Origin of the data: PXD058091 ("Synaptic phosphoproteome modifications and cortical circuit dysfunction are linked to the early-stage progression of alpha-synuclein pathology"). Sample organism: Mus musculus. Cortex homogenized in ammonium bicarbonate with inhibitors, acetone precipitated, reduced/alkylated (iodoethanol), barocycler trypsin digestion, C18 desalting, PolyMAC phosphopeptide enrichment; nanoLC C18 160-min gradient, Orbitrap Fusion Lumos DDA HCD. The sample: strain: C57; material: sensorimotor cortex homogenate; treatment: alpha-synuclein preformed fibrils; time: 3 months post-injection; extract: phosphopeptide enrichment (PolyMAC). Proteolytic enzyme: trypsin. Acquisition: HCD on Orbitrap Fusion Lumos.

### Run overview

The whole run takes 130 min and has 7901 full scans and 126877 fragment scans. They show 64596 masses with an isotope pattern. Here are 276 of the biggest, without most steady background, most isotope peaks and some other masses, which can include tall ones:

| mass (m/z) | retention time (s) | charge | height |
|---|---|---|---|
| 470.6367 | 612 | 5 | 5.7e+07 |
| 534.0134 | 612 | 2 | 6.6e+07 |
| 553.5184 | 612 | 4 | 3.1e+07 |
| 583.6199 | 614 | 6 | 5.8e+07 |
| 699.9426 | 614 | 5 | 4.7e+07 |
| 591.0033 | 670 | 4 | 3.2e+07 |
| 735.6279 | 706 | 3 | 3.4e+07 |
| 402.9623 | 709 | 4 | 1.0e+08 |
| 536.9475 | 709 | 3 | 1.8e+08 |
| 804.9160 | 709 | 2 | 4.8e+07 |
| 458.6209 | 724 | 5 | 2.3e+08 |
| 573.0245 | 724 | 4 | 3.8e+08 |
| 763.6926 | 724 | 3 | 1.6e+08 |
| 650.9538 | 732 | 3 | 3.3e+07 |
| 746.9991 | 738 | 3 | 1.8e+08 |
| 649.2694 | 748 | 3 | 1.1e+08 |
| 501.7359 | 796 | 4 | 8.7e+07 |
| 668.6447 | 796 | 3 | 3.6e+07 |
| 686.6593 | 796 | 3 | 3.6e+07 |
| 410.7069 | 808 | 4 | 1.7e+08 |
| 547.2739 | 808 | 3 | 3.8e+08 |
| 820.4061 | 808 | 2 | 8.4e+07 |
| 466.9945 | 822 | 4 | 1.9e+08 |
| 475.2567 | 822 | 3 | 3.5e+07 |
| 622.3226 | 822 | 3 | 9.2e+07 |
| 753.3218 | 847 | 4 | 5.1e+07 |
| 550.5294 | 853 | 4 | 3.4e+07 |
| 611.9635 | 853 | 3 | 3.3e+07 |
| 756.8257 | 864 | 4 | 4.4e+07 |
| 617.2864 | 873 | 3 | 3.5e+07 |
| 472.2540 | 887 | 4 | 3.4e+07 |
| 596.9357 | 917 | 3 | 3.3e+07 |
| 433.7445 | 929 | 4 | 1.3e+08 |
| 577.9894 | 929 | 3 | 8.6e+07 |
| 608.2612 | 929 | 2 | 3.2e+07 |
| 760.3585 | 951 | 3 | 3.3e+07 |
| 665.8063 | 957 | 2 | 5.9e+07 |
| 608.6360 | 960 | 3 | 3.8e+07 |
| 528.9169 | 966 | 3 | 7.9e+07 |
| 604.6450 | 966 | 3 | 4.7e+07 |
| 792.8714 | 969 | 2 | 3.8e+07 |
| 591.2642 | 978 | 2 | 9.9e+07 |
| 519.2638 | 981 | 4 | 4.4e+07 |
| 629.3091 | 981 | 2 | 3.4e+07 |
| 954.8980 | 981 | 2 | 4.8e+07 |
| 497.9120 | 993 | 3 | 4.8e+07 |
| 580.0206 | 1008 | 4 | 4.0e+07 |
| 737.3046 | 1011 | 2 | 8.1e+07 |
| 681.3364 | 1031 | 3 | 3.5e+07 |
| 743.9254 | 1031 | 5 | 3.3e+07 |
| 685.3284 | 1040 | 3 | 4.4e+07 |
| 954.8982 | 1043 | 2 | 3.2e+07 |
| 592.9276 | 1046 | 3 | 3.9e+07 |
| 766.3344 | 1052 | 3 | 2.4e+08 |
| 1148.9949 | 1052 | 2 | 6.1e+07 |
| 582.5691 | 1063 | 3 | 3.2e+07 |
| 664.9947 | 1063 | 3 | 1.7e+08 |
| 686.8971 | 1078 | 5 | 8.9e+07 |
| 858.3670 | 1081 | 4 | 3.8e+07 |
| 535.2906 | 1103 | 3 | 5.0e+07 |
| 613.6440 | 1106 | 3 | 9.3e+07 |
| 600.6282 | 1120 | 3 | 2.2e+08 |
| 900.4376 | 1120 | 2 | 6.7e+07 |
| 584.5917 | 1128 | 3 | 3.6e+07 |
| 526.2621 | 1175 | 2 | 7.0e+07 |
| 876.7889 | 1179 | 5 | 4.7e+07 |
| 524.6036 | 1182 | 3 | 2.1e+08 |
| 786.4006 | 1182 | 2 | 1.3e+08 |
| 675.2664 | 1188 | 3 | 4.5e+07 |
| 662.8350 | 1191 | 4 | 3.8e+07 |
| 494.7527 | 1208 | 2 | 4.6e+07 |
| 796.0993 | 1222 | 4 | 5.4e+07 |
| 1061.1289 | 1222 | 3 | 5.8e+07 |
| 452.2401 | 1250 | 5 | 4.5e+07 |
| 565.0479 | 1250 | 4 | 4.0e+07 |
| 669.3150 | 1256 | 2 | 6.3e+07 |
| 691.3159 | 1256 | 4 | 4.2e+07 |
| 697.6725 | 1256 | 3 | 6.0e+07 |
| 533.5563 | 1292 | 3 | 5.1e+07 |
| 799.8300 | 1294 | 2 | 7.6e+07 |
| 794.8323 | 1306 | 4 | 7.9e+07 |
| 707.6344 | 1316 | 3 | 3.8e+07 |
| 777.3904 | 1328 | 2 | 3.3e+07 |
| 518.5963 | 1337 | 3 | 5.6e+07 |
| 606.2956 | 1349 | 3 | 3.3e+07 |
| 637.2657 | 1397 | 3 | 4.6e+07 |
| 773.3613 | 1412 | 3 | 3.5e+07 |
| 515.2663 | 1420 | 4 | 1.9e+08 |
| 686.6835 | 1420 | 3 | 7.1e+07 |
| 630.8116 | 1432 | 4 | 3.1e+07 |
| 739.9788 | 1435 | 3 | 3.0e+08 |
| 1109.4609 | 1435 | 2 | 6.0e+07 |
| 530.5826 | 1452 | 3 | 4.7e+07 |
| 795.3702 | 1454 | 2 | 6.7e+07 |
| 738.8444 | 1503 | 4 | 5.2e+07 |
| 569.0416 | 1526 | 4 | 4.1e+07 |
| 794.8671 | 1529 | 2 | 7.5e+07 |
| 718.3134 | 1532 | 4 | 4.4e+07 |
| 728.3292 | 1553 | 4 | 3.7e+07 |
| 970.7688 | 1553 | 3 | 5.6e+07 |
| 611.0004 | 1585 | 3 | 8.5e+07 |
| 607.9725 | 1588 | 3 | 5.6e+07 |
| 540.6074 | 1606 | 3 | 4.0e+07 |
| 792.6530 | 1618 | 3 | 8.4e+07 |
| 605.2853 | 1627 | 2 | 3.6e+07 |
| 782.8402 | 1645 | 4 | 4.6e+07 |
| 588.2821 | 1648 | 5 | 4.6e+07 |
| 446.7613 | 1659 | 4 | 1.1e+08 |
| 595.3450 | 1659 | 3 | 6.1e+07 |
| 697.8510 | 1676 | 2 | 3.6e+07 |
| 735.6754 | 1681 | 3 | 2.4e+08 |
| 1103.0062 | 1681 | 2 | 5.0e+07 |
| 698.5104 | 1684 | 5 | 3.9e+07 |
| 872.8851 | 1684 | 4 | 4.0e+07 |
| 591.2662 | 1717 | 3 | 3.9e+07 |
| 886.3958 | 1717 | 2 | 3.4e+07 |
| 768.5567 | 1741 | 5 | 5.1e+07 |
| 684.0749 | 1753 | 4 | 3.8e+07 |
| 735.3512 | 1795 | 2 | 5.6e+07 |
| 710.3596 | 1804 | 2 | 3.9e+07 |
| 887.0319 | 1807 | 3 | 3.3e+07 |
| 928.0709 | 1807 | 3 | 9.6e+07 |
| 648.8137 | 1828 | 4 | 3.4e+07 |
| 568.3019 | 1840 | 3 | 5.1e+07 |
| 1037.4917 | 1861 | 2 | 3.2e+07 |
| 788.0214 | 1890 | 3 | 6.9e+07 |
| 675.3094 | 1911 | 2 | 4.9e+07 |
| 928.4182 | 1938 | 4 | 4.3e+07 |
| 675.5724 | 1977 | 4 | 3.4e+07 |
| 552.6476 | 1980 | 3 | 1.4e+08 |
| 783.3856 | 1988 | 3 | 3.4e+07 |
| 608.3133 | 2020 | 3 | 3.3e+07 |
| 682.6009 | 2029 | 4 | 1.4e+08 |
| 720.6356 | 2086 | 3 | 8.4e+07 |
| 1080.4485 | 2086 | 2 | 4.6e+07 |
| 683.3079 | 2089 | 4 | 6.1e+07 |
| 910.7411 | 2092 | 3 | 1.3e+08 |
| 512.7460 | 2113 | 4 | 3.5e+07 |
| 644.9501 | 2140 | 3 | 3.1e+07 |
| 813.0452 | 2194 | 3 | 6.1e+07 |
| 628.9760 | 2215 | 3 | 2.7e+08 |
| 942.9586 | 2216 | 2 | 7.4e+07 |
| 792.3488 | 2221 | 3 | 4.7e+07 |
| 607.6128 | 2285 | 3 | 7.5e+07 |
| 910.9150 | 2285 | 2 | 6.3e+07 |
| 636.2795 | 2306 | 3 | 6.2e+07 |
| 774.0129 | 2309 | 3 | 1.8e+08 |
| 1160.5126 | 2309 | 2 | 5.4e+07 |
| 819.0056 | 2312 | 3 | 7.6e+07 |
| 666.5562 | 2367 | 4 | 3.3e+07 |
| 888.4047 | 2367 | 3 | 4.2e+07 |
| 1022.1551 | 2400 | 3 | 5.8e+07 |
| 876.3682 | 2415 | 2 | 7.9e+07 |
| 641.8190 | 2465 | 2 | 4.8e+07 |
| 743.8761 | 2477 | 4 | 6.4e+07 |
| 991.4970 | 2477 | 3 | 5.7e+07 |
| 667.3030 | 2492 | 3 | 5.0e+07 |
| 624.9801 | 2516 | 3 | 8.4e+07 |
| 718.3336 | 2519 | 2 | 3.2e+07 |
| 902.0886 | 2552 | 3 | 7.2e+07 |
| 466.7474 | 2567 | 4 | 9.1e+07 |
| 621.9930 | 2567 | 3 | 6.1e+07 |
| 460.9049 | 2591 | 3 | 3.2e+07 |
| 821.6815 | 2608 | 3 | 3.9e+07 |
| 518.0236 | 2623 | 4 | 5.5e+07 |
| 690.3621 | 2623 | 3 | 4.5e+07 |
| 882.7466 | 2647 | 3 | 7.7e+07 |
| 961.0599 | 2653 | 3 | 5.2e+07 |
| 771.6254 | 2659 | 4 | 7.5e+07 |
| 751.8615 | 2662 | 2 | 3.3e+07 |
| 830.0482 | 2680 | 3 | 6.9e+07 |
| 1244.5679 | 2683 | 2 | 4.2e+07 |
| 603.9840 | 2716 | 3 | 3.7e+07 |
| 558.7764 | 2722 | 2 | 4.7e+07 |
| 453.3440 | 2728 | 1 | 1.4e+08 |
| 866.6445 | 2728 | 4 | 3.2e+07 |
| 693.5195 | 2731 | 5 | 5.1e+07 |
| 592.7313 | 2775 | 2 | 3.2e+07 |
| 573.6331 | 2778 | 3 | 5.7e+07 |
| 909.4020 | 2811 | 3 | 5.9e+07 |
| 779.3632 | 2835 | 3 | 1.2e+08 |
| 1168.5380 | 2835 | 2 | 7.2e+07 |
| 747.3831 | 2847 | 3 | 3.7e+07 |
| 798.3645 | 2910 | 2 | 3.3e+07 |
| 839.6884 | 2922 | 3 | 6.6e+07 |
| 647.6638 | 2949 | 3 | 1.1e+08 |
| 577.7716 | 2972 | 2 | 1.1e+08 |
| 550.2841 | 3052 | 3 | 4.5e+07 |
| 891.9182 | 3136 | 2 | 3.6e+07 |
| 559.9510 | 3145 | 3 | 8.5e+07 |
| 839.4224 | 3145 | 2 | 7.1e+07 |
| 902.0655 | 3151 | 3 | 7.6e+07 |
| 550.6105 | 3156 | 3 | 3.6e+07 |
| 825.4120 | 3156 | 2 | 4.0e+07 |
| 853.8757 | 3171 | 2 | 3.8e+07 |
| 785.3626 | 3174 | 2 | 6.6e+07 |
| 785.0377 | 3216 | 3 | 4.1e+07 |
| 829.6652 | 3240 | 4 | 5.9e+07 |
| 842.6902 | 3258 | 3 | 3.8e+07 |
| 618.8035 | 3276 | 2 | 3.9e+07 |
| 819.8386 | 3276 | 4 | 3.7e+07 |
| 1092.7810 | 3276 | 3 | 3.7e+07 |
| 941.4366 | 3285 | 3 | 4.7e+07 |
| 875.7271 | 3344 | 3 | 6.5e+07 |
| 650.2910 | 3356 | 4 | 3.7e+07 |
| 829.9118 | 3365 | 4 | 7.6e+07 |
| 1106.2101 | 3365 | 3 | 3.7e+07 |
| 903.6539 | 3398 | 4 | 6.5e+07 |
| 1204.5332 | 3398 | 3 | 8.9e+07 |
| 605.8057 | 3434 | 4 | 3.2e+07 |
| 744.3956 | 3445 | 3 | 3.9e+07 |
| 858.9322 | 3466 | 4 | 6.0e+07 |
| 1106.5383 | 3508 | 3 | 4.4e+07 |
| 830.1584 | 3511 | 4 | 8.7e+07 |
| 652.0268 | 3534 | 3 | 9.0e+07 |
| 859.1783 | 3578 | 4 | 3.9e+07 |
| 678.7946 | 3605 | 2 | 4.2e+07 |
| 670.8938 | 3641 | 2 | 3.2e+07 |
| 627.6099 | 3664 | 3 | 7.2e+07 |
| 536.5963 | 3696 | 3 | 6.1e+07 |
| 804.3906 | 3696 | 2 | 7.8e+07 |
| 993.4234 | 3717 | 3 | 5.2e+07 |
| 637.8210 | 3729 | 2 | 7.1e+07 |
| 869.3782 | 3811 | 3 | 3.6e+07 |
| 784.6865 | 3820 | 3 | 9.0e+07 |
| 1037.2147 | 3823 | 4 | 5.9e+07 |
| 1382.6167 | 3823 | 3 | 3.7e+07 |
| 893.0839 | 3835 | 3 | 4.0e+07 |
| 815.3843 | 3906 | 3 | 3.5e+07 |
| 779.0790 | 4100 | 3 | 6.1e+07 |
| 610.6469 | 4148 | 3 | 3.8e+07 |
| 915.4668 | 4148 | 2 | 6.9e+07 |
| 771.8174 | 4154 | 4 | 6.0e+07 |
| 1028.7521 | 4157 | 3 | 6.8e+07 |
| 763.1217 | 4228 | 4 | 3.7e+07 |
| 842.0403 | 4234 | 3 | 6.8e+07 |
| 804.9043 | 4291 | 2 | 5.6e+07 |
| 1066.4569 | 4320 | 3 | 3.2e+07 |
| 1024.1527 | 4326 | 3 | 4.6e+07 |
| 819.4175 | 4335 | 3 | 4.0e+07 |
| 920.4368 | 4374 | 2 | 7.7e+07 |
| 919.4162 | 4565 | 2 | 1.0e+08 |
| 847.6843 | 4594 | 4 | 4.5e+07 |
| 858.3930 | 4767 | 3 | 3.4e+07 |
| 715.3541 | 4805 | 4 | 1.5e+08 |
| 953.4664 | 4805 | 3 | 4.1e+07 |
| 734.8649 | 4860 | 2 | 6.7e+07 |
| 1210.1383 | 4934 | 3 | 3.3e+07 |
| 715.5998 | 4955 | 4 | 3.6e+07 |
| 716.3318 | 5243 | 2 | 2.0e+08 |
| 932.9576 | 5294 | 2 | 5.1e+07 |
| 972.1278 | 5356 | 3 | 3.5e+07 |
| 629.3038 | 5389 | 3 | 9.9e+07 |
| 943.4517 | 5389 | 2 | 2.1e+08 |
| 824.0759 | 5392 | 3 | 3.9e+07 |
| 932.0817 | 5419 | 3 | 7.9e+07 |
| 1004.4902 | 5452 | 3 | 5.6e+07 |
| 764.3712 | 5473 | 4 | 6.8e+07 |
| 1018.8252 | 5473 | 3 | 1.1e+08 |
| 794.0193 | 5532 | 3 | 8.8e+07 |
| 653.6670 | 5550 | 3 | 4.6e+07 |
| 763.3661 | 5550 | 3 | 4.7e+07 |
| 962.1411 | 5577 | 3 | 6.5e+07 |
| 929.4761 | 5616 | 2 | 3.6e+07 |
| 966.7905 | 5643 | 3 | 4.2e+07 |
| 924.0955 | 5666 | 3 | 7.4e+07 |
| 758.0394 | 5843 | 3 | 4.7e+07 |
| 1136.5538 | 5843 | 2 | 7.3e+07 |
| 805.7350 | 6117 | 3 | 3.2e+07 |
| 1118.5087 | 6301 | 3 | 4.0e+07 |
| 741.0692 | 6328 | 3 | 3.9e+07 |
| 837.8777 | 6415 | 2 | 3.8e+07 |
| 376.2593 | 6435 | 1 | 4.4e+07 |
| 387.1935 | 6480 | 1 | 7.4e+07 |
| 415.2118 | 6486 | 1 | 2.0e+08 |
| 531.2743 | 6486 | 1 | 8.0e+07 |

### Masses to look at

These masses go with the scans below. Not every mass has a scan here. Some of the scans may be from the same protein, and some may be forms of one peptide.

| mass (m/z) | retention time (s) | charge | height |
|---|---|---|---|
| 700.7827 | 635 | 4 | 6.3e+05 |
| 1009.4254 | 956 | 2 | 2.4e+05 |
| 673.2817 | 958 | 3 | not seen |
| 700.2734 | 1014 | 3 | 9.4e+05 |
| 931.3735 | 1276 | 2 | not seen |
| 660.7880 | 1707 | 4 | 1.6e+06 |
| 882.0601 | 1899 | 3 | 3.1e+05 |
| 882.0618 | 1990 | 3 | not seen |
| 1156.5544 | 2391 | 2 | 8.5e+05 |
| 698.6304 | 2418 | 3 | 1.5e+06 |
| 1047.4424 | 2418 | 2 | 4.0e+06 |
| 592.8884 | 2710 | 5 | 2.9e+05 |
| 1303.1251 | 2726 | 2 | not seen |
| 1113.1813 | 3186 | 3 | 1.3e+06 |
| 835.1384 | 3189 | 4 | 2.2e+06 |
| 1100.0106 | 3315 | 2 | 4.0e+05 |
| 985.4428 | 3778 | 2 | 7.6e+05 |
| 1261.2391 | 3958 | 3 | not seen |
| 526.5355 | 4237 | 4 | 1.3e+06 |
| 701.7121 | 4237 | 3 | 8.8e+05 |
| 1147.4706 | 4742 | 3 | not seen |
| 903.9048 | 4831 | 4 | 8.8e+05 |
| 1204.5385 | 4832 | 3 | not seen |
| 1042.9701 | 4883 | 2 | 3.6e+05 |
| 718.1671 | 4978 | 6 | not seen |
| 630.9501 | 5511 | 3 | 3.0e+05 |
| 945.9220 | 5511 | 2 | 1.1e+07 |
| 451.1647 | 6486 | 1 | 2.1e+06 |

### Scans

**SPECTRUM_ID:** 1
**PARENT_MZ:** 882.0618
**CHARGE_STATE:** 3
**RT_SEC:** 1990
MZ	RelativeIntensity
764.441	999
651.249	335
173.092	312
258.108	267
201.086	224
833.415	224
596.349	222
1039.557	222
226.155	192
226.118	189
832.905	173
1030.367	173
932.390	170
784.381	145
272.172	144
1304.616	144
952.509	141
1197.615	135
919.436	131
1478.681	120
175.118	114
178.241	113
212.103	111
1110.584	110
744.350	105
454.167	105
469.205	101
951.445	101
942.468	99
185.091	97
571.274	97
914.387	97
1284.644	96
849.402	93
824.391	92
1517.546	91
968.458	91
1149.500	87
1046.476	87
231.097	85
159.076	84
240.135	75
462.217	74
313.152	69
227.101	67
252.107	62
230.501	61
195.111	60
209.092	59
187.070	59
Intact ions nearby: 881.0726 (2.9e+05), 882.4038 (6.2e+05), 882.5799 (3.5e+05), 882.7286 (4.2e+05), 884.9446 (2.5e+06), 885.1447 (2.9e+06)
Identified fragments:
ion	m/z
internal-SA	159.076
y1	175.118
internal-PS	185.091
internal-PN	212.103
internal-QP	226.118
b2	252.107
y2	272.172
internal-PSQ	313.152
b4	454.167
y5	596.349
b6-H3PO4	651.249
y7	764.441
p-H3PO4+++	849.402
y9	952.509
b9-H2O	1030.367
y10	1039.557
y11	1110.584
y12	1197.615
y13	1284.644
b14-NH3	1517.546
First choice: NHDSS(+79.97)QPTTPSQSSASSTPAPNLPR
Estimated probability: 0.70
Alternative assignments: NHDSSQPTT(+79.97)PSQSSASSTPAPNLPR 0.15
Protein: Multivesicular body subunit 12B (Mvb12b, Q6KAU4)

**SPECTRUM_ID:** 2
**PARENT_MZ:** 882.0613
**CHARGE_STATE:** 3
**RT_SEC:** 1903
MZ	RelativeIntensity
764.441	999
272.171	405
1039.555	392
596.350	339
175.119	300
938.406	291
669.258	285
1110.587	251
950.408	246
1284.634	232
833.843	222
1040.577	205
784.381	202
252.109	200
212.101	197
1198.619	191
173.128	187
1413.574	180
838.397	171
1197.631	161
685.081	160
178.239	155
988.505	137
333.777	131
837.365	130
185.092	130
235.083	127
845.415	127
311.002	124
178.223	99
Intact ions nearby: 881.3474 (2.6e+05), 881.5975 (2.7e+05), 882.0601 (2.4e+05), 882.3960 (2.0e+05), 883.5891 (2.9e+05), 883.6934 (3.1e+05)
Identified fragments:
ion	m/z
y1	175.119
internal-PS	185.092
internal-PN	212.101
b2-NH3	235.083
b2	252.109
y2	272.171
y5	596.350
b6	669.258
y7	764.441
y10	1039.555
y11	1110.587
y12	1197.631
First choice: NHDSSQPTT(+79.97)PSQSSASSTPAPNLPR
Estimated probability: 0.55
Alternative assignments: NHDSSQPT(+79.97)TPSQSSASSTPAPNLPR 0.15; NHDSSQPTTPS(+79.97)QSSASSTPAPNLPR 0.10
Protein: Multivesicular body subunit 12B (Mvb12b, Q6KAU4)

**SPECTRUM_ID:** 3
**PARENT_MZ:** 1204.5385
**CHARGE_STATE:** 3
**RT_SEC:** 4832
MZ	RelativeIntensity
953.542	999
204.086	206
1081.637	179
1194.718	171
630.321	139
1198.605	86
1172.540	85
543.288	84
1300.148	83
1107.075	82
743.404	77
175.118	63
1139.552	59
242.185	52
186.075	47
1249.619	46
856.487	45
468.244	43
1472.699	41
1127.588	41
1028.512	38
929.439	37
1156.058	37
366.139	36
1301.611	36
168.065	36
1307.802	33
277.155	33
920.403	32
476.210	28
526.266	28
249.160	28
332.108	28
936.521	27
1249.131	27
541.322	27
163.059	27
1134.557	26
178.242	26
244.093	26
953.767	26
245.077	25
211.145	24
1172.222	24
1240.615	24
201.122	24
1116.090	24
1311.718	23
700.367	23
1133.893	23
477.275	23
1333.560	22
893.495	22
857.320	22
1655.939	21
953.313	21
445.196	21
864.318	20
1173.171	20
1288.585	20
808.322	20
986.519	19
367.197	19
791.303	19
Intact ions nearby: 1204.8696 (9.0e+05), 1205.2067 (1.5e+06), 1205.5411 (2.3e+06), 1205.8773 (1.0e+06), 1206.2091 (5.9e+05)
Identified fragments:
ion	m/z
y1	175.118
b2	201.122
internal-PL	211.145
internal-LK	242.185
internal-EN	244.093
internal-DE	245.077
internal-DES	332.108
y9++	477.275
y5-NH3	526.266
y10++	541.322
y5	543.288
y6	630.321
y7	743.404
y8	856.487
y9-NH3	936.521
y9	953.542
y10	1081.637
y11	1194.718
y24-H3PO4++	1249.131
y12	1307.802
y16	1655.939
First choice: ISENYS(+79.97)DKS(+79.97)DVENADESSSSILKPLISPAAER
Estimated probability: 0.20
Alternative assignments: ISENY(+79.97)SDKS(+79.97)DVENADESSSSILKPLISPAAER 0.10; IS(+79.97)ENYSDKS(+79.97)DVENADESSSSILKPLISPAAER 0.05; ISENYS(+79.97)DKSDVENADESS(+79.97)SSILKPLISPAAER 0.05
Protein: Anion exchange protein (Slc4a4, E9Q8N8), if the peptide is right

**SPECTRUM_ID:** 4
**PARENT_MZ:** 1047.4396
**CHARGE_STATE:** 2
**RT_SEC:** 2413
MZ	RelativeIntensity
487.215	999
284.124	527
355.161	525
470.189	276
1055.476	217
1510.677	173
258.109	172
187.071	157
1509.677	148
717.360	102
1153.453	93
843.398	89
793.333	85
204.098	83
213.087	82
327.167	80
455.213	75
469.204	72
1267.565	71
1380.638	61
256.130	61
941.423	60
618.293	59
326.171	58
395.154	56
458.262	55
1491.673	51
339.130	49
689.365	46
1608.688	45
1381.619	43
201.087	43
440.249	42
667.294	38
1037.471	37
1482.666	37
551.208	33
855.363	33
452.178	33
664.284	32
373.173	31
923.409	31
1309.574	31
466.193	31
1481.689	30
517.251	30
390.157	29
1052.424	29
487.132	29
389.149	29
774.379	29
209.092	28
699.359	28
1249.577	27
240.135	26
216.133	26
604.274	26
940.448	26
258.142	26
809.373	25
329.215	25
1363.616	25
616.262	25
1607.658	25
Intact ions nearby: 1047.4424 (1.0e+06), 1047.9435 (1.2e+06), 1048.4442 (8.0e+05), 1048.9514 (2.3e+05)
Identified fragments:
ion	m/z
y2-NH3	187.071
internal-EA	201.087
y2	204.098
internal-PD	213.087
internal-SK	216.133
internal-KE-H2O	240.135
internal-GEA	258.109
internal-KE	258.142
internal-EPG	284.124
internal-PDL	326.171
b3	329.215
internal-PGEA	355.161
internal-EC(+57.02)V	389.149
y4	390.157
b4-H2O	440.249
internal-PDLE	455.213
b4	458.262
y5-H2O	469.204
y5-NH3	470.189
y5	487.215
y6	616.262
b5	618.293
internal-PDPDLE	667.294
a6	689.365
b6-H2O	699.359
b6	717.360
b7	774.379
b8-H3PO4	843.398
y9-H2O	923.409
b9-H3PO4	940.448
y9	941.423
b10-H3PO4	1055.476
b10	1153.453
b12-H3PO4	1267.565
b13-H3PO4	1380.638
b14-H3PO4	1509.677
b14-H3PO4 M+1	1510.677
b14	1607.658
First choice: LSKEC(+57.02)VGS(+79.97)PDPDLEPGEAN
Estimated probability: 0.99
Alternative assignments: none in contention
Protein: GRIP1-associated protein 1 (Gripap1, Q8VD04)

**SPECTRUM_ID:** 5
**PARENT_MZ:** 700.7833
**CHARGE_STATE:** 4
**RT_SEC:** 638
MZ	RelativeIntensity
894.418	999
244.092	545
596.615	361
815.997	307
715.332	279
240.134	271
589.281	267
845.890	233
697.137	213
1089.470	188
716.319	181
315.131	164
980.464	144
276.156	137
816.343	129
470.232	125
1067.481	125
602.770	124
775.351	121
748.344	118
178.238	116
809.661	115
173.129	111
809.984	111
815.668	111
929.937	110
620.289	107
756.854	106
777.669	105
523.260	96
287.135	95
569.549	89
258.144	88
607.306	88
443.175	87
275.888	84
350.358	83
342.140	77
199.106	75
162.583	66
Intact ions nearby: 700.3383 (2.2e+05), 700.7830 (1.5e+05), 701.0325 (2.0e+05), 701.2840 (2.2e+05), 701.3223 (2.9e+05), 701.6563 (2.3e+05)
Identified fragments:
ion	m/z
b3-H2O	240.134
b3	258.144
internal-NAT	287.135
y4	470.232
y5-H2O	589.281
y11++	602.770
y5	607.306
y13++	715.332
y21+++	809.984
y9	980.464
y10	1067.481
First choice: GSLDS(+79.97)DNDDEKDPQHSSNATHHADK
Estimated probability: 0.70
Alternative assignments: GS(+79.97)LDSDNDDEKDPQHSSNATHHADK 0.15
Protein: Anion exchange protein (Slc4a4, E9Q8N8)

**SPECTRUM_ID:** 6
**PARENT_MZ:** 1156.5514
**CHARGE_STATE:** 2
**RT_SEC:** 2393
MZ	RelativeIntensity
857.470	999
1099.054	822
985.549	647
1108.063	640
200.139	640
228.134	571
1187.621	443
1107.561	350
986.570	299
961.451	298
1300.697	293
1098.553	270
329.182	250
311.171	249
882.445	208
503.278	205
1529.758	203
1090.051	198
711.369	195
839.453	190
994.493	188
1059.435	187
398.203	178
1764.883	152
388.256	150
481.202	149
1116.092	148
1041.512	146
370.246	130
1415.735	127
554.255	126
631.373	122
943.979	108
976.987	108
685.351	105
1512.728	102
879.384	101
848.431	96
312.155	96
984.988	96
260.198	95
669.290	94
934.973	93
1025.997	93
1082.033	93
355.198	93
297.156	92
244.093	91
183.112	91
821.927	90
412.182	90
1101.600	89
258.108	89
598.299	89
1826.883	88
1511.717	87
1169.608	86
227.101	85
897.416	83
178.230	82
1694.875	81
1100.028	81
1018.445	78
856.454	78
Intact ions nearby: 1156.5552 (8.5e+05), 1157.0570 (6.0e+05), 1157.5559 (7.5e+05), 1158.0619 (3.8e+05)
Identified fragments:
ion	m/z
a2	200.139
internal-PE	227.101
b2	228.134
internal-DQ	244.093
y2	260.198
b3-H2O	311.171
b3-NH3	312.155
b3	329.182
internal-KPE	355.198
y3-H2O	370.246
y3	388.256
b4-H2O	398.203
y4	503.278
y5	631.373
b7-H3PO4	685.351
internal-PEKDQL	711.369
y14++	821.927
y7-H2O	839.453
y15-H3PO4++	856.454
y7	857.470
y8	985.549
b18-NH3++	1018.445
p-H3PO4++	1107.561
p-H3PO4++ M+1	1108.063
y10-H2O	1169.608
y10	1187.621
y11	1300.697
y12	1415.735
y13-NH3	1512.728
y13	1529.758
b17-H3PO4	1826.883
First choice: NLTSSS(+79.97)LNDISDKPEKDQLK
Estimated probability: 0.50
Alternative assignments: NLTS(+79.97)SSLNDISDKPEKDQLK 0.35; NLTSS(+79.97)SLNDISDKPEKDQLK 0.15
Protein: Anion exchange protein (Slc4a4, E9Q8N8)

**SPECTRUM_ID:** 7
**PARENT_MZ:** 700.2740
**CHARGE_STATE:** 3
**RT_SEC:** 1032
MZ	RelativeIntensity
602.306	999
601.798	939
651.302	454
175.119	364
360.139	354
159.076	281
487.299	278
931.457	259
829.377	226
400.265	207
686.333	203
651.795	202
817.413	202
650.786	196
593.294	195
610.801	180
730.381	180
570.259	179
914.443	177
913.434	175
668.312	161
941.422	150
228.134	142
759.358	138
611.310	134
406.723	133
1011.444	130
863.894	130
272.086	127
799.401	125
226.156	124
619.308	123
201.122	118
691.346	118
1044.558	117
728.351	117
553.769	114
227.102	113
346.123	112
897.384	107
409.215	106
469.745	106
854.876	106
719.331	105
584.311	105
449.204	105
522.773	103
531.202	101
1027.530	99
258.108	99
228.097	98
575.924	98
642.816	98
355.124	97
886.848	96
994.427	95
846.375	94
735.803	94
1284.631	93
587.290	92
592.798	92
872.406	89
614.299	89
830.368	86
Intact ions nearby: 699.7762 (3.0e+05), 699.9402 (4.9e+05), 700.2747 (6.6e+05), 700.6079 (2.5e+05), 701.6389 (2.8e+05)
Identified fragments:
ion	m/z
b2	159.076
y1	175.119
b3-H3PO4	228.097
y3	400.265
y7++	409.215
y4	487.299
y9++	522.773
b6-H3PO4	531.202
y5-H2O	584.311
y10++	587.290
y11-H2O++	642.816
y12-H3PO4++	686.333
y6	730.381
y7-H2O	799.401
y7	817.413
y8-H2O	913.434
y8-NH3	914.443
y8	931.457
y11-H2O	1284.631
First choice: SAS(+79.97)SDTS(+79.97)EELNSQDSPKR via the M+1 peak
Estimated probability: 0.45
Alternative assignments: SASS(+79.97)DTS(+79.97)EELNSQDSPKR via the M+1 peak 0.30; SASSDT(+79.97)S(+79.97)EELNSQDSPKR via the M+1 peak 0.15
Protein: Na(+)/H(+) exchange regulatory cofactor NHE-RF1 (Nherf1, P70441)

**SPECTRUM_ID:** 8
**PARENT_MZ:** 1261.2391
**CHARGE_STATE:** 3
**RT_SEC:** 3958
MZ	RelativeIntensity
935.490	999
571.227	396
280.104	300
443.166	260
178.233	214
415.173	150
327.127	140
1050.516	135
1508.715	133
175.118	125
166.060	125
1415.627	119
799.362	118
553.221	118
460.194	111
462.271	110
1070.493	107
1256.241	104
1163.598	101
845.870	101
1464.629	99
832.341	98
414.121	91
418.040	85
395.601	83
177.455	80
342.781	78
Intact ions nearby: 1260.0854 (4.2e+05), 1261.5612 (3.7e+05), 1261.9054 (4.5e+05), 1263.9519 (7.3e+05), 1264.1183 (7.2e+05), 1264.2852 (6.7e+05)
Identified fragments:
ion	m/z
b1	166.060
y1	175.118
b3	280.104
internal-NPD	327.127
a4	415.173
b4	443.166
y4	462.271
b5	571.227
y8	935.490
y9	1050.516
y10	1163.598
First choice: (+27.99)-HGGYQPSDEHKTDLNPDNLQGGDDLDPNYVLSSR
Estimated probability: 0.40
Alternative assignments: none in contention
Protein: Creatine kinase B-type (Ckb, Q04447), if the peptide is right

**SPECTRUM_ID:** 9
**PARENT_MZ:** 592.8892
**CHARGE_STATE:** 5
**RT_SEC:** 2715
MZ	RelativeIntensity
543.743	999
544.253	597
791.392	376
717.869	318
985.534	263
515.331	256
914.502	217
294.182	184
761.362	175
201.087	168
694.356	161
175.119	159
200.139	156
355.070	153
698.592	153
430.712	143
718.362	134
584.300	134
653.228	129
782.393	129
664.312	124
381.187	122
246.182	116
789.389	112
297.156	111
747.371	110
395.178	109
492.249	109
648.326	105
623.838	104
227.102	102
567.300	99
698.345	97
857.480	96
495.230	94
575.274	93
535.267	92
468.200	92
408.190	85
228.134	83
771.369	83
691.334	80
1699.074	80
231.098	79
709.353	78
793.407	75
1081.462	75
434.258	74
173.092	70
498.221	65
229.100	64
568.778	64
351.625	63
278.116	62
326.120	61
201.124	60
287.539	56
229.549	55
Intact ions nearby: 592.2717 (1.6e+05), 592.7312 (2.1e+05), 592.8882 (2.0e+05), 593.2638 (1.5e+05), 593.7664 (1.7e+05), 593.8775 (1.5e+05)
Identified fragments: none made
First choice: unknown

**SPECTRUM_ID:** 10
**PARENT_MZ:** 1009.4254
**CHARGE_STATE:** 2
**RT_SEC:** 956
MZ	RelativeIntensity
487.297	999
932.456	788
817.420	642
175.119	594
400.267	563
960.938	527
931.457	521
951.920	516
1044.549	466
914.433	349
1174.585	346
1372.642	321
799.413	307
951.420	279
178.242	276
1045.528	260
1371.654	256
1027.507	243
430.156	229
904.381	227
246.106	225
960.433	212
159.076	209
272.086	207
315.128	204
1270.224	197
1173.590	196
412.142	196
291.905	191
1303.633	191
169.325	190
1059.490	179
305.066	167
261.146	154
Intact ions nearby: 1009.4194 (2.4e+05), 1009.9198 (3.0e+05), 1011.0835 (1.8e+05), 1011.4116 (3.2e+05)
Identified fragments:
ion	m/z
b2	159.076
y1	175.119
b3	246.106
b4-H2O	315.128
y3	400.267
b5-H2O	430.156
y4	487.297
y7-H2O	799.413
y7	817.420
y8-NH3	914.433
y8	931.457
p-H3PO4++	960.433
y9-NH3	1027.507
y9	1044.549
y10	1173.590
y12-H3PO4	1371.654
First choice: SASSDTS(+79.97)EELNSQDSPKR
Estimated probability: 0.60
Alternative assignments: SASS(+79.97)DTSEELNSQDSPKR 0.30; SASSDT(+79.97)SEELNSQDSPKR 0.10
Protein: Na(+)/H(+) exchange regulatory cofactor NHE-RF1 (Nherf1, P70441)

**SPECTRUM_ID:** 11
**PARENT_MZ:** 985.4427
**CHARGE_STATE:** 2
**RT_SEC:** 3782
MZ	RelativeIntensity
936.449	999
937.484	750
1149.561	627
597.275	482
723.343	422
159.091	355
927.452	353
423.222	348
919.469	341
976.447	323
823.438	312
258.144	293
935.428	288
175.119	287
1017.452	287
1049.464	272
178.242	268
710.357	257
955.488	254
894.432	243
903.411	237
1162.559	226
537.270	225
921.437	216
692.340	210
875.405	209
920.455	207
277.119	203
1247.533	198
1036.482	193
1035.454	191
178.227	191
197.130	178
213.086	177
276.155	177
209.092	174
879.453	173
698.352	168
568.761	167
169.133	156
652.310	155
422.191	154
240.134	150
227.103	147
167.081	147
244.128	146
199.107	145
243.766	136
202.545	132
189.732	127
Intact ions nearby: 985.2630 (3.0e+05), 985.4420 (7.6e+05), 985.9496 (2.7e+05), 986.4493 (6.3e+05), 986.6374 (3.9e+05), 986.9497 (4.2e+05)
Identified fragments:
ion	m/z
immonium W	159.091
internal-PD	213.086
y2-H2O	258.144
y2	276.155
internal-FE	277.119
y3	423.222
y4	537.270
b5-H3PO4	597.275
b6-H3PO4	710.357
y5	723.343
b7-H3PO4	823.438
b7-H2O	903.411
b7	921.437
y7	935.428
p-H3PO4++	936.449
b8-H3PO4	937.484
p-H2O++	976.447
b8-H2O	1017.452
b8	1035.454
y8	1049.464
b10-H3PO4	1149.561
y9	1162.559
b10	1247.533
First choice: ENRQS(+79.97)IINPDWNFEK
Estimated probability: 0.99
Alternative assignments: none in contention
Protein: Vesicle-fusing ATPase (Nsf, P46460)

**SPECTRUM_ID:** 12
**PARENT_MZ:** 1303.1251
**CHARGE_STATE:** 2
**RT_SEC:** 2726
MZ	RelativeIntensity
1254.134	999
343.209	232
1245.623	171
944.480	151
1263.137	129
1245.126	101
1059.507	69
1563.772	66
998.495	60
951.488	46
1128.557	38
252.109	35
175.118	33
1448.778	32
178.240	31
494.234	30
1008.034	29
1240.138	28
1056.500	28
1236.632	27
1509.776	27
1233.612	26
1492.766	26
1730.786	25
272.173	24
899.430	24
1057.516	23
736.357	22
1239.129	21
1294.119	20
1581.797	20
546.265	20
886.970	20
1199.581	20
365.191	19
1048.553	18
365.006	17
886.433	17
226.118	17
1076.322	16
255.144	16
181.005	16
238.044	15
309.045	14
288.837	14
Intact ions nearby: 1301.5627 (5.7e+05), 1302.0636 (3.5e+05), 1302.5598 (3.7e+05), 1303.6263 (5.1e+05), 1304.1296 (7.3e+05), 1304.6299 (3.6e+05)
Identified fragments:
ion	m/z
y1	175.118
b2	252.109
y2-NH3	255.144
y2	272.173
y3	343.209
b3	365.191
b4	494.234
b6	736.357
b7	899.430
y10	944.480
b8	998.495
y19++	1056.500
y11	1059.507
p-H3PO4++	1254.134
p-H2O++	1294.119
b12-H3PO4	1448.778
y15-H3PO4	1509.776
b13-H3PO4	1563.772
First choice: HNIEIEYVPRKS(+79.97)DAGISSADAPR
Estimated probability: 0.99
Alternative assignments: none in contention
Protein: Leucine-rich repeat and immunoglobulin-like domain-containing nogo receptor-interacting protein 1 (Lingo1, Q9D1T0)

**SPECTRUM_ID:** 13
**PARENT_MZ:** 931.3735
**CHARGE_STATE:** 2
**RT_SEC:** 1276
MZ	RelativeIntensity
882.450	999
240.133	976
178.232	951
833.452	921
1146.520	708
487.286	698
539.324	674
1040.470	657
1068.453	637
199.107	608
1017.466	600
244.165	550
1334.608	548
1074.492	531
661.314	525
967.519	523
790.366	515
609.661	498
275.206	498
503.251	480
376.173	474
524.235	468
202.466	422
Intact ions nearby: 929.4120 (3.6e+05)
Identified fragments:
ion	m/z
y2	244.165
y6	661.314
y9	1017.466
y10	1146.520
y12	1334.608
First choice: S(+79.97)ASSDTSEELNSQDSPK
Estimated probability: 0.55
Alternative assignments: SAS(+79.97)SDTSEELNSQDSPK 0.25; SASS(+79.97)DTSEELNSQDSPK 0.10
Protein: Na(+)/H(+) exchange regulatory cofactor NHE-RF1 (Nherf1, P70441)

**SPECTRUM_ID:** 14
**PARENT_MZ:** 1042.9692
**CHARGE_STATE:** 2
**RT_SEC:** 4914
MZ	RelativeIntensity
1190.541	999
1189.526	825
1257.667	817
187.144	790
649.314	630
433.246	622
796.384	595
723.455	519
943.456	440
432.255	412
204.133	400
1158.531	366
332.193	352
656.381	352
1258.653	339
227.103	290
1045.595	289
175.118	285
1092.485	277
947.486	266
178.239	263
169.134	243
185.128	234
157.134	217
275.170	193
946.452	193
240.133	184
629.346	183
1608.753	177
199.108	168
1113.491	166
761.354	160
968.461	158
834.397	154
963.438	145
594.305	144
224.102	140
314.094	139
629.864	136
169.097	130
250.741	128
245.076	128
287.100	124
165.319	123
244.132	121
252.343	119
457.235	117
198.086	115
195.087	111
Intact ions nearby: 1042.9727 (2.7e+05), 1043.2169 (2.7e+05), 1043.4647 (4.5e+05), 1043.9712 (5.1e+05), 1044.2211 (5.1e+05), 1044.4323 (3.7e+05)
Identified fragments: none made
First choice: unknown

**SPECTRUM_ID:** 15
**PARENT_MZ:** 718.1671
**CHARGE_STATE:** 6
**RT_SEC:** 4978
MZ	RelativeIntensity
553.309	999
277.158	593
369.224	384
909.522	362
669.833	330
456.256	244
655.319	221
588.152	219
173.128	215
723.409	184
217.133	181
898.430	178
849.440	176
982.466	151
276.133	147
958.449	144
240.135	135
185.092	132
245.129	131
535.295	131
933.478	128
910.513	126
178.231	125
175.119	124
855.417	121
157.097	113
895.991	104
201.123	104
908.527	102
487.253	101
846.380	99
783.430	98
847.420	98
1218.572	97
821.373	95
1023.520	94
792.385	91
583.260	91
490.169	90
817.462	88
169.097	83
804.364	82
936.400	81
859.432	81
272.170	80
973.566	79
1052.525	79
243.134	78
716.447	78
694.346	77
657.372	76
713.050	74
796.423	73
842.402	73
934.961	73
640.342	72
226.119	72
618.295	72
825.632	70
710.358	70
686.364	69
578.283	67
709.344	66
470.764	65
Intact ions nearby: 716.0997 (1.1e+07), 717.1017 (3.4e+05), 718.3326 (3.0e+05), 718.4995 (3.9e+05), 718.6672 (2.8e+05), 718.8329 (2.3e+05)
Identified fragments:
ion	m/z
y1	175.119
b3-H2O	240.135
y2	272.170
y5++	277.158
y3	369.224
y4	456.256
internal-PFLE	487.253
y5-H2O	535.295
y5	553.309
y7	723.409
First choice: GSLDSDNDDEKDPQHSSNATHHADKIPFLES(+79.97)LGLPSPPR
Estimated probability: 0.35
Alternative assignments: GSLDSDNDDEKDPQHS(+79.97)SNATHHADKIPFLESLGLPSPPR 0.05; GSLDSDNDDEKDPQHSS(+79.97)NATHHADKIPFLESLGLPSPPR 0.05; GS(+79.97)LDSDNDDEKDPQHSSNATHHADKIPFLESLGLPSPPR 0.05
Protein: Anion exchange protein (Slc4a4, E9Q8N8), if the peptide is right

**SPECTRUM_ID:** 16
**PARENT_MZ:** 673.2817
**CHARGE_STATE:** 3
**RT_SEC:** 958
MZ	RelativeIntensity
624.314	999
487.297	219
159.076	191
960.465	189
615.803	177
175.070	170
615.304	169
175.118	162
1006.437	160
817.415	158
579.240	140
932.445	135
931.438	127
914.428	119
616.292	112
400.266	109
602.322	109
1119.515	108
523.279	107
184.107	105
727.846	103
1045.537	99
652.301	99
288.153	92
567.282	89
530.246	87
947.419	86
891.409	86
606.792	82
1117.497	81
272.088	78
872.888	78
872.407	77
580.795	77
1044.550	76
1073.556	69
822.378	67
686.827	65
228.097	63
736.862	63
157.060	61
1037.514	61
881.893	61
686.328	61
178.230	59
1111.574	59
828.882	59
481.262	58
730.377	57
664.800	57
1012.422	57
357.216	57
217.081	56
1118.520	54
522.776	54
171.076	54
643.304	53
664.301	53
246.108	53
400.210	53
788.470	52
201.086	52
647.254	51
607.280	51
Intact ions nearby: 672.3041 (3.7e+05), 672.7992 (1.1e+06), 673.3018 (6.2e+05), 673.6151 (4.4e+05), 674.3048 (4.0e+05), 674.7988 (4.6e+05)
Identified fragments:
ion	m/z
b2	159.076
y1	175.118
b3-H2O	228.097
b3	246.108
y7-H2O++	400.210
y3	400.266
y4	487.297
y9++	522.776
y5	602.322
y11-NH3++	643.304
y12-H3PO4++	686.328
y12-H3PO4++ M+1	686.827
y6	730.377
y13-H3PO4++	736.862
y7	817.415
y8-NH3	914.428
y9	1044.550
First choice: SASSDTS(+79.97)EELNSQDSPKR
Estimated probability: 0.90
Alternative assignments: none in contention
Protein: Na(+)/H(+) exchange regulatory cofactor NHE-RF1 (Nherf1, P70441)

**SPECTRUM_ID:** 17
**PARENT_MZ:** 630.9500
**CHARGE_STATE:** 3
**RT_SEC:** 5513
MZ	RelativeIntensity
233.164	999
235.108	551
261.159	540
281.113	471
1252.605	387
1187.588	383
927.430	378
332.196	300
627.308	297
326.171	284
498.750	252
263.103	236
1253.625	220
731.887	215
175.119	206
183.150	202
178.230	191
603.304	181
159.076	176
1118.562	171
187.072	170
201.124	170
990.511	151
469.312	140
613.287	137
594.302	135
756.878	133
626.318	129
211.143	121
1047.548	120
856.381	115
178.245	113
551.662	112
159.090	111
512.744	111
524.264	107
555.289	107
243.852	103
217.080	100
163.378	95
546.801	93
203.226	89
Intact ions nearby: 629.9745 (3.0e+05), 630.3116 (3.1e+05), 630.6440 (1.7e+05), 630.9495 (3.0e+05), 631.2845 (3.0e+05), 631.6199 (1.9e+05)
Identified fragments:
ion	m/z
internal-EG-CO	159.076
internal-PL-CO	183.150
internal-EG	187.072
internal-PL	211.143
a2	233.164
b2	261.159
y2-H2O	263.103
y2	281.113
internal-PLD	326.171
b3	332.196
b9++	524.264
b11-H3PO4++	594.302
b14-H3PO4++	756.878
b8	990.511
b10	1118.562
b11-H3PO4	1187.588
First choice: FLALMREEGAS(+79.97)PLDFD
Estimated probability: 0.90
Alternative assignments: none in contention
Protein: Vesicle-fusing ATPase (Nsf, P46460)

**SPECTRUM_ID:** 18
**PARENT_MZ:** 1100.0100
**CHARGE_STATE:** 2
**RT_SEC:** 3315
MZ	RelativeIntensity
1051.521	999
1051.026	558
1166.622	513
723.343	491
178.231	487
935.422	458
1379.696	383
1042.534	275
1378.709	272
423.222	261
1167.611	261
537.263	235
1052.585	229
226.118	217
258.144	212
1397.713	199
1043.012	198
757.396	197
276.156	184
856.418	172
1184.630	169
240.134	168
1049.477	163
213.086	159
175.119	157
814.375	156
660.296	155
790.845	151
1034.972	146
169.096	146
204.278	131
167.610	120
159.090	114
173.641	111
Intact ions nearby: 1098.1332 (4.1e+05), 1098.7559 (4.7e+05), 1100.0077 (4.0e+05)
Against scan 11, this peptide measures about 229.13 Da heavier. The peaks in common include that scan's y2, y3, y4, y5, y7 and y8.
Identified fragments:
ion	m/z
immonium W	159.090
internal-PD	213.086
y2-H2O	258.144
y2	276.156
y3	423.222
y4	537.263
y5	723.343
b6	757.396
y7	935.422
y8	1049.477
p-H3PO4++	1051.026
p-H3PO4++ M+1	1051.521
b9-H3PO4	1052.585
b10-H3PO4	1166.622
b12-H3PO4	1378.709
First choice: TKENRQS(+79.97)IINPDWNFEK
Estimated probability: 0.50
Alternative assignments: T(+79.97)KENRQSIINPDWNFEK 0.35
Protein: Vesicle-fusing ATPase (Nsf, P46460)

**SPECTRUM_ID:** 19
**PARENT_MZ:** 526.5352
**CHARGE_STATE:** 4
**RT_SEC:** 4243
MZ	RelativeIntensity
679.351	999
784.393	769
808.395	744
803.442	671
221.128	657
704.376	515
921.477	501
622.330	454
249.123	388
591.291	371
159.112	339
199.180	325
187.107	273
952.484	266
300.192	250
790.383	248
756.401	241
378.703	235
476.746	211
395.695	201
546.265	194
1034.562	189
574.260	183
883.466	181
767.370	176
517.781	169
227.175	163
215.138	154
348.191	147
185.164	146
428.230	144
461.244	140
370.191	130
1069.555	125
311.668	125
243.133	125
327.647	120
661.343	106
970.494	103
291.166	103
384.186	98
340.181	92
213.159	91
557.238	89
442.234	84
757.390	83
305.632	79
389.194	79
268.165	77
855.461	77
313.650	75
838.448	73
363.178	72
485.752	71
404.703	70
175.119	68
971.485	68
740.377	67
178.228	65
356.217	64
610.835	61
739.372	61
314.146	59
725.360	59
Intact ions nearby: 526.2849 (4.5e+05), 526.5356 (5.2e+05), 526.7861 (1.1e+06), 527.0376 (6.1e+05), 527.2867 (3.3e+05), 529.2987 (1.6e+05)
Identified fragments:
ion	m/z
internal-LV-CO	185.164
y2-NH3	187.107
internal-LL-CO	199.180
internal-LV	213.159
internal-LE-CO	215.138
internal-LL	227.175
internal-LE	243.133
y3	291.166
internal-LVS	300.192
y6++	311.668
b6-NH3++	327.647
y7++	340.181
internal-LLE	356.217
b7-NH3++	384.186
internal-GPPH	389.194
y8-H2O++	395.695
y8++	404.703
y4	428.230
b8++	442.234
y9++	461.244
b9-H2O++	476.746
b9++	485.752
y10++	517.781
a5	546.265
b5-NH3	557.238
b5	574.260
y12++	610.835
y6	622.330
y7-H2O	661.343
y7	679.351
b13-NH3++	704.376
a7	756.401
b7-NH3	767.370
b7	784.393
y8-H2O	790.383
y8	808.395
b16++	838.448
b8	883.466
y9	921.477
b9-H2O	952.484
b9	970.494
y10	1034.562
b10	1069.555
First choice: NSDRTPLVSVLLEGPPHSGK
Estimated probability: 0.99
Alternative assignments: none in contention
Protein: Vesicle-fusing ATPase (Nsf, P46460)
Likely also present: TFVLEVMGR, charge 2, m/z 526.28; its peaks: y1 175.119, b2 249.123, b3 348.191, y3 363.178, y5 591.291, y7 803.442

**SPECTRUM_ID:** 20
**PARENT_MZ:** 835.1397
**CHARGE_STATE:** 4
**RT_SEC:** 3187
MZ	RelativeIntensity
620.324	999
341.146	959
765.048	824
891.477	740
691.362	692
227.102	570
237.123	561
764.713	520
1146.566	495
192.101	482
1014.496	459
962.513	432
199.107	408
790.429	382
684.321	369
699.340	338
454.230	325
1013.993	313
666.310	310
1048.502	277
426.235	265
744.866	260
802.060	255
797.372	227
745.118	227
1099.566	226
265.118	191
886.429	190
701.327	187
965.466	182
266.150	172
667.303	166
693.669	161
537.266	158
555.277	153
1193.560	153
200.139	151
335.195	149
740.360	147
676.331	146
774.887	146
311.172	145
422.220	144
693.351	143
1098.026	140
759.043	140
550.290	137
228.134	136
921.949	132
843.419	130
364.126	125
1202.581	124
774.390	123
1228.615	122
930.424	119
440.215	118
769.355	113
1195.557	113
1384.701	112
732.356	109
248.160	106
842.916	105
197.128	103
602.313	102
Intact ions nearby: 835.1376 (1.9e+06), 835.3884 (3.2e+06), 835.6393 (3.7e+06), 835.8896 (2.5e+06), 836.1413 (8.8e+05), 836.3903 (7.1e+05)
Identified fragments:
ion	m/z
internal-PV	197.128
internal-TP	199.107
internal-NL-CO	200.139
internal-PE	227.102
internal-NL	228.134
a2	237.123
y2	248.160
b2	265.118
y3	335.195
internal-PEN	341.146
internal-PVS(+79.97)	364.126
y4	422.220
internal-PENL	454.230
y11++	550.290
internal-PENLT	555.277
y6-H2O	602.313
y6	620.324
y20+++	676.331
internal-PENLTE	684.321
y7	691.362
y15++	774.390
y15++ M+1	774.887
y8	790.429
y23+++	797.372
y16++	842.916
y16++ M+1	843.419
y17++	886.429
y9	891.477
y18++	921.949
b8-H2O	930.424
y10	962.513
y19++	965.466
y20++	1013.993
y20++ M+1	1014.496
y21-H3PO4++	1048.502
y11	1099.566
y23-H3PO4++	1146.566
y23++	1195.557
y12	1228.615
y14	1384.701
First choice: YTPENLTEPVS(+79.97)PSASHYGVEHATVAPTSSTK
Estimated probability: 0.99
Alternative assignments: none in contention
Protein: Tyrosine-protein kinase Yes (Yes1, Q04736)

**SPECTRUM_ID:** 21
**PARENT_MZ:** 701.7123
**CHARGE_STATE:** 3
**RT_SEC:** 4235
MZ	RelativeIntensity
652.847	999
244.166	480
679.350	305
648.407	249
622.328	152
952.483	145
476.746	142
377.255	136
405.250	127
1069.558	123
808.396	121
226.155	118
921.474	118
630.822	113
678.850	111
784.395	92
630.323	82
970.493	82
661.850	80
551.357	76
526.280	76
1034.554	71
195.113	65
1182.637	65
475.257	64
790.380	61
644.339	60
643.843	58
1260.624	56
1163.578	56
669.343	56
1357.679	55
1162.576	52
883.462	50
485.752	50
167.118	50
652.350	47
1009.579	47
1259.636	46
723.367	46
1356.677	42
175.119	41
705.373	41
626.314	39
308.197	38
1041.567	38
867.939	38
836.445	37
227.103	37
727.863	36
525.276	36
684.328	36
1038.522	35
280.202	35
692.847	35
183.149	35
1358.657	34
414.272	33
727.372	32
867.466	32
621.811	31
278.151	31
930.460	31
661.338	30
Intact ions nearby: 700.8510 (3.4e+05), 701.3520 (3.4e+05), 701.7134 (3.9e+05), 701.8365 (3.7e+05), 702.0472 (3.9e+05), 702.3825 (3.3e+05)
The same neutral mass as scan 19, at another charge and at about the same time. The peaks in common include that scan's b9, b9++, b10, y6, y7, y8, y9 and y10.
Identified fragments:
ion	m/z
b9-H2O++	476.746
b9++	485.752
y5	525.276
b10-H2O++	526.280
y6	622.328
y7-H2O	661.338
y7	679.350
b7	784.395
y8-H2O	790.380
y8	808.396
b8	883.462
y9	921.474
b9-H2O	952.483
b9	970.493
y10	1034.554
a10	1041.567
b10	1069.558
b11	1182.637
First choice: NSDRTPLVSVLLEGPPHSGK
Estimated probability: 0.90
Alternative assignments: none in contention
Protein: Vesicle-fusing ATPase (Nsf, P46460)

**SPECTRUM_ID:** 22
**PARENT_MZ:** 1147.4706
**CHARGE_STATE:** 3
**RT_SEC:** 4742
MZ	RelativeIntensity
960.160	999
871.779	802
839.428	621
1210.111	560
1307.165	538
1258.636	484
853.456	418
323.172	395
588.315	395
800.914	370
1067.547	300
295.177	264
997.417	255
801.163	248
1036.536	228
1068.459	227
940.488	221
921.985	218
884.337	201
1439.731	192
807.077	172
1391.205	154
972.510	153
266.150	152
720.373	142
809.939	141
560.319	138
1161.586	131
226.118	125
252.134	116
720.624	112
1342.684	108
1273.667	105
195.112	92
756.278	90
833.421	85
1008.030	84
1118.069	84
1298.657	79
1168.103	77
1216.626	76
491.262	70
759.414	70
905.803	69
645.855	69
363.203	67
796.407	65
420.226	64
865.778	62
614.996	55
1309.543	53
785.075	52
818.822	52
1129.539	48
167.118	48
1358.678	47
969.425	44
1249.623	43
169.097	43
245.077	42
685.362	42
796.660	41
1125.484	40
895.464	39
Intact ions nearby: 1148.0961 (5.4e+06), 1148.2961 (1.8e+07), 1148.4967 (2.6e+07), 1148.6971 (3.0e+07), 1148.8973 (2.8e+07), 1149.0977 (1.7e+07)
Identified fragments: none made
First choice: unidentified

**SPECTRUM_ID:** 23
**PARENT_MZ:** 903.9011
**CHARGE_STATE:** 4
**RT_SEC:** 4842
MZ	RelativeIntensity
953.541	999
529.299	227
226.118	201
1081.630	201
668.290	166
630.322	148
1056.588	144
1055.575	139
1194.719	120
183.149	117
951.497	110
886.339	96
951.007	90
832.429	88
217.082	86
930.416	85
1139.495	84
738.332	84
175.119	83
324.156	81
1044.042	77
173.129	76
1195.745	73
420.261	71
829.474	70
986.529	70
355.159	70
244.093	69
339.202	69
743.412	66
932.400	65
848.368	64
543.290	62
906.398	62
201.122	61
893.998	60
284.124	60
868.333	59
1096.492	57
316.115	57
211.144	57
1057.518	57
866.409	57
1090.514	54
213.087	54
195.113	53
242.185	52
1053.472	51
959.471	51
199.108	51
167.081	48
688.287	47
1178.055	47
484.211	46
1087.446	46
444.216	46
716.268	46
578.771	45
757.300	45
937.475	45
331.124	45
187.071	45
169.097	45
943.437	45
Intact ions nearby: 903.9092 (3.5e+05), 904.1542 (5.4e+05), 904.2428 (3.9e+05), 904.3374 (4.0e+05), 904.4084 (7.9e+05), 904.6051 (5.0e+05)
Identified fragments:
ion	m/z
a2	173.129
y1	175.119
b2	201.122
internal-EN(+0.98)A	316.115
internal-SEN	331.124
b4	444.216
y5	543.290
y6	630.322
y7	743.412
y9	953.541
y10	1081.630
b10	1139.495
y11	1194.719
First choice: ISENYSDKSDVEN(+0.98)ADES(+79.97)S(+79.97)SSILKPLISPAAER
Estimated probability: 0.25
Alternative assignments: ISENYSDKSDVENADES(+79.97)S(+79.97)SSILKPLISPAAER via the M+1 peak 0.10; ISENYSDKSDVENADES(+79.97)SS(+79.97)SILKPLISPAAER via the M+1 peak 0.05; ISENYSDKSDVENADESS(+79.97)S(+79.97)SILKPLISPAAER via the M+1 peak 0.05
Protein: Anion exchange protein (Slc4a4, E9Q8N8), if the peptide is right

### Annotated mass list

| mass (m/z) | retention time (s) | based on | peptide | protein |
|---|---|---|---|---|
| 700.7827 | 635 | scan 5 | GSLDS(+79.97)DNDDEKDPQHSSNATHHADK (site uncertain) | Slc4a4 |
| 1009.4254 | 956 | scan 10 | SASSDTS(+79.97)EELNSQDSPKR (site uncertain) | Nherf1 |
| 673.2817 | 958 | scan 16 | SASSDTS(+79.97)EELNSQDSPKR | Nherf1 |
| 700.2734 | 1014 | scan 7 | SAS(+79.97)SDTS(+79.97)EELNSQDSPKR via the M+1 peak (site uncertain) | Nherf1 |
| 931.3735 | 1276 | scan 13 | S(+79.97)ASSDTSEELNSQDSPK (site uncertain) | Nherf1 |
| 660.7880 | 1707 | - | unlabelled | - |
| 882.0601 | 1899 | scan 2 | NHDSSQPTT(+79.97)PSQSSASSTPAPNLPR (site uncertain) | Mvb12b |
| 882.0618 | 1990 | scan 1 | NHDSS(+79.97)QPTTPSQSSASSTPAPNLPR (site uncertain) | Mvb12b |
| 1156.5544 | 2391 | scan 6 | NLTSSS(+79.97)LNDISDKPEKDQLK (site uncertain) | Slc4a4 |
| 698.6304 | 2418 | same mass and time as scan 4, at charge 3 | LSKEC(+57.02)VGS(+79.97)PDPDLEPGEAN | Gripap1 |
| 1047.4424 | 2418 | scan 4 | LSKEC(+57.02)VGS(+79.97)PDPDLEPGEAN | Gripap1 |
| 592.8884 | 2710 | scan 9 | unlabelled | - |
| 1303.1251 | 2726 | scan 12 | HNIEIEYVPRKS(+79.97)DAGISSADAPR | Lingo1 |
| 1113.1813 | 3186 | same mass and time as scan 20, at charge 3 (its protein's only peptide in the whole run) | YTPENLTEPVS(+79.97)PSASHYGVEHATVAPTSSTK | Yes1 (rests on one peptide) |
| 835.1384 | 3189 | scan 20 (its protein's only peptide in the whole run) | YTPENLTEPVS(+79.97)PSASHYGVEHATVAPTSSTK | Yes1 (rests on one peptide) |
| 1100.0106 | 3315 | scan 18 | TKENRQS(+79.97)IINPDWNFEK (site uncertain) | Nsf |
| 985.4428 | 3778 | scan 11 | ENRQS(+79.97)IINPDWNFEK | Nsf |
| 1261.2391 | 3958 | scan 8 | (+27.99)-HGGYQPSDEHKTDLNPDNLQGGDDLDPNYVLSSR (only a guess) | Ckb, if the peptide is right |
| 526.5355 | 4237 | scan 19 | NSDRTPLVSVLLEGPPHSGK | Nsf |
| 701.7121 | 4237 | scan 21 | NSDRTPLVSVLLEGPPHSGK | Nsf |
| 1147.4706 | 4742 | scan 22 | unlabelled | - |
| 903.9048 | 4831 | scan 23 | ISENYSDKSDVEN(+0.98)ADES(+79.97)S(+79.97)SSILKPLISPAAER (only a guess) | Slc4a4, if the peptide is right |
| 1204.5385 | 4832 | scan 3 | ISENYS(+79.97)DKS(+79.97)DVENADESSSSILKPLISPAAER (only a guess) | Slc4a4, if the peptide is right |
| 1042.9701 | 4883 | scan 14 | unlabelled | - |
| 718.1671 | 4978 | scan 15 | GSLDSDNDDEKDPQHSSNATHHADKIPFLES(+79.97)LGLPSPPR (only a guess) | Slc4a4, if the peptide is right |
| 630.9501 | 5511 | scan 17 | FLALMREEGAS(+79.97)PLDFD | Nsf |
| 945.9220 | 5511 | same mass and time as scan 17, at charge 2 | FLALMREEGAS(+79.97)PLDFD | Nsf |
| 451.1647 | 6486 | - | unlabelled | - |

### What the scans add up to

- Scans 5 and 6: 2 peptides of Anion exchange protein (Slc4a4, E9Q8N8). These scans cover residues 252-271 and 1025-1049 of its 1094 residues. Scans 3, 15 and 23 may belong here too.
- Scans 7, 10, 13 and 16: 2 peptides of Na(+)/H(+) exchange regulatory cofactor NHE-RF1 (Nherf1, P70441). These scans cover residues 283-300 of its 355 residues.
- Scans 11, 17, 18, 19 and 21: 4 peptides of Vesicle-fusing ATPase (Nsf, P46460). These scans cover residues 201-217, 530-549 and 729-744 of its 744 residues.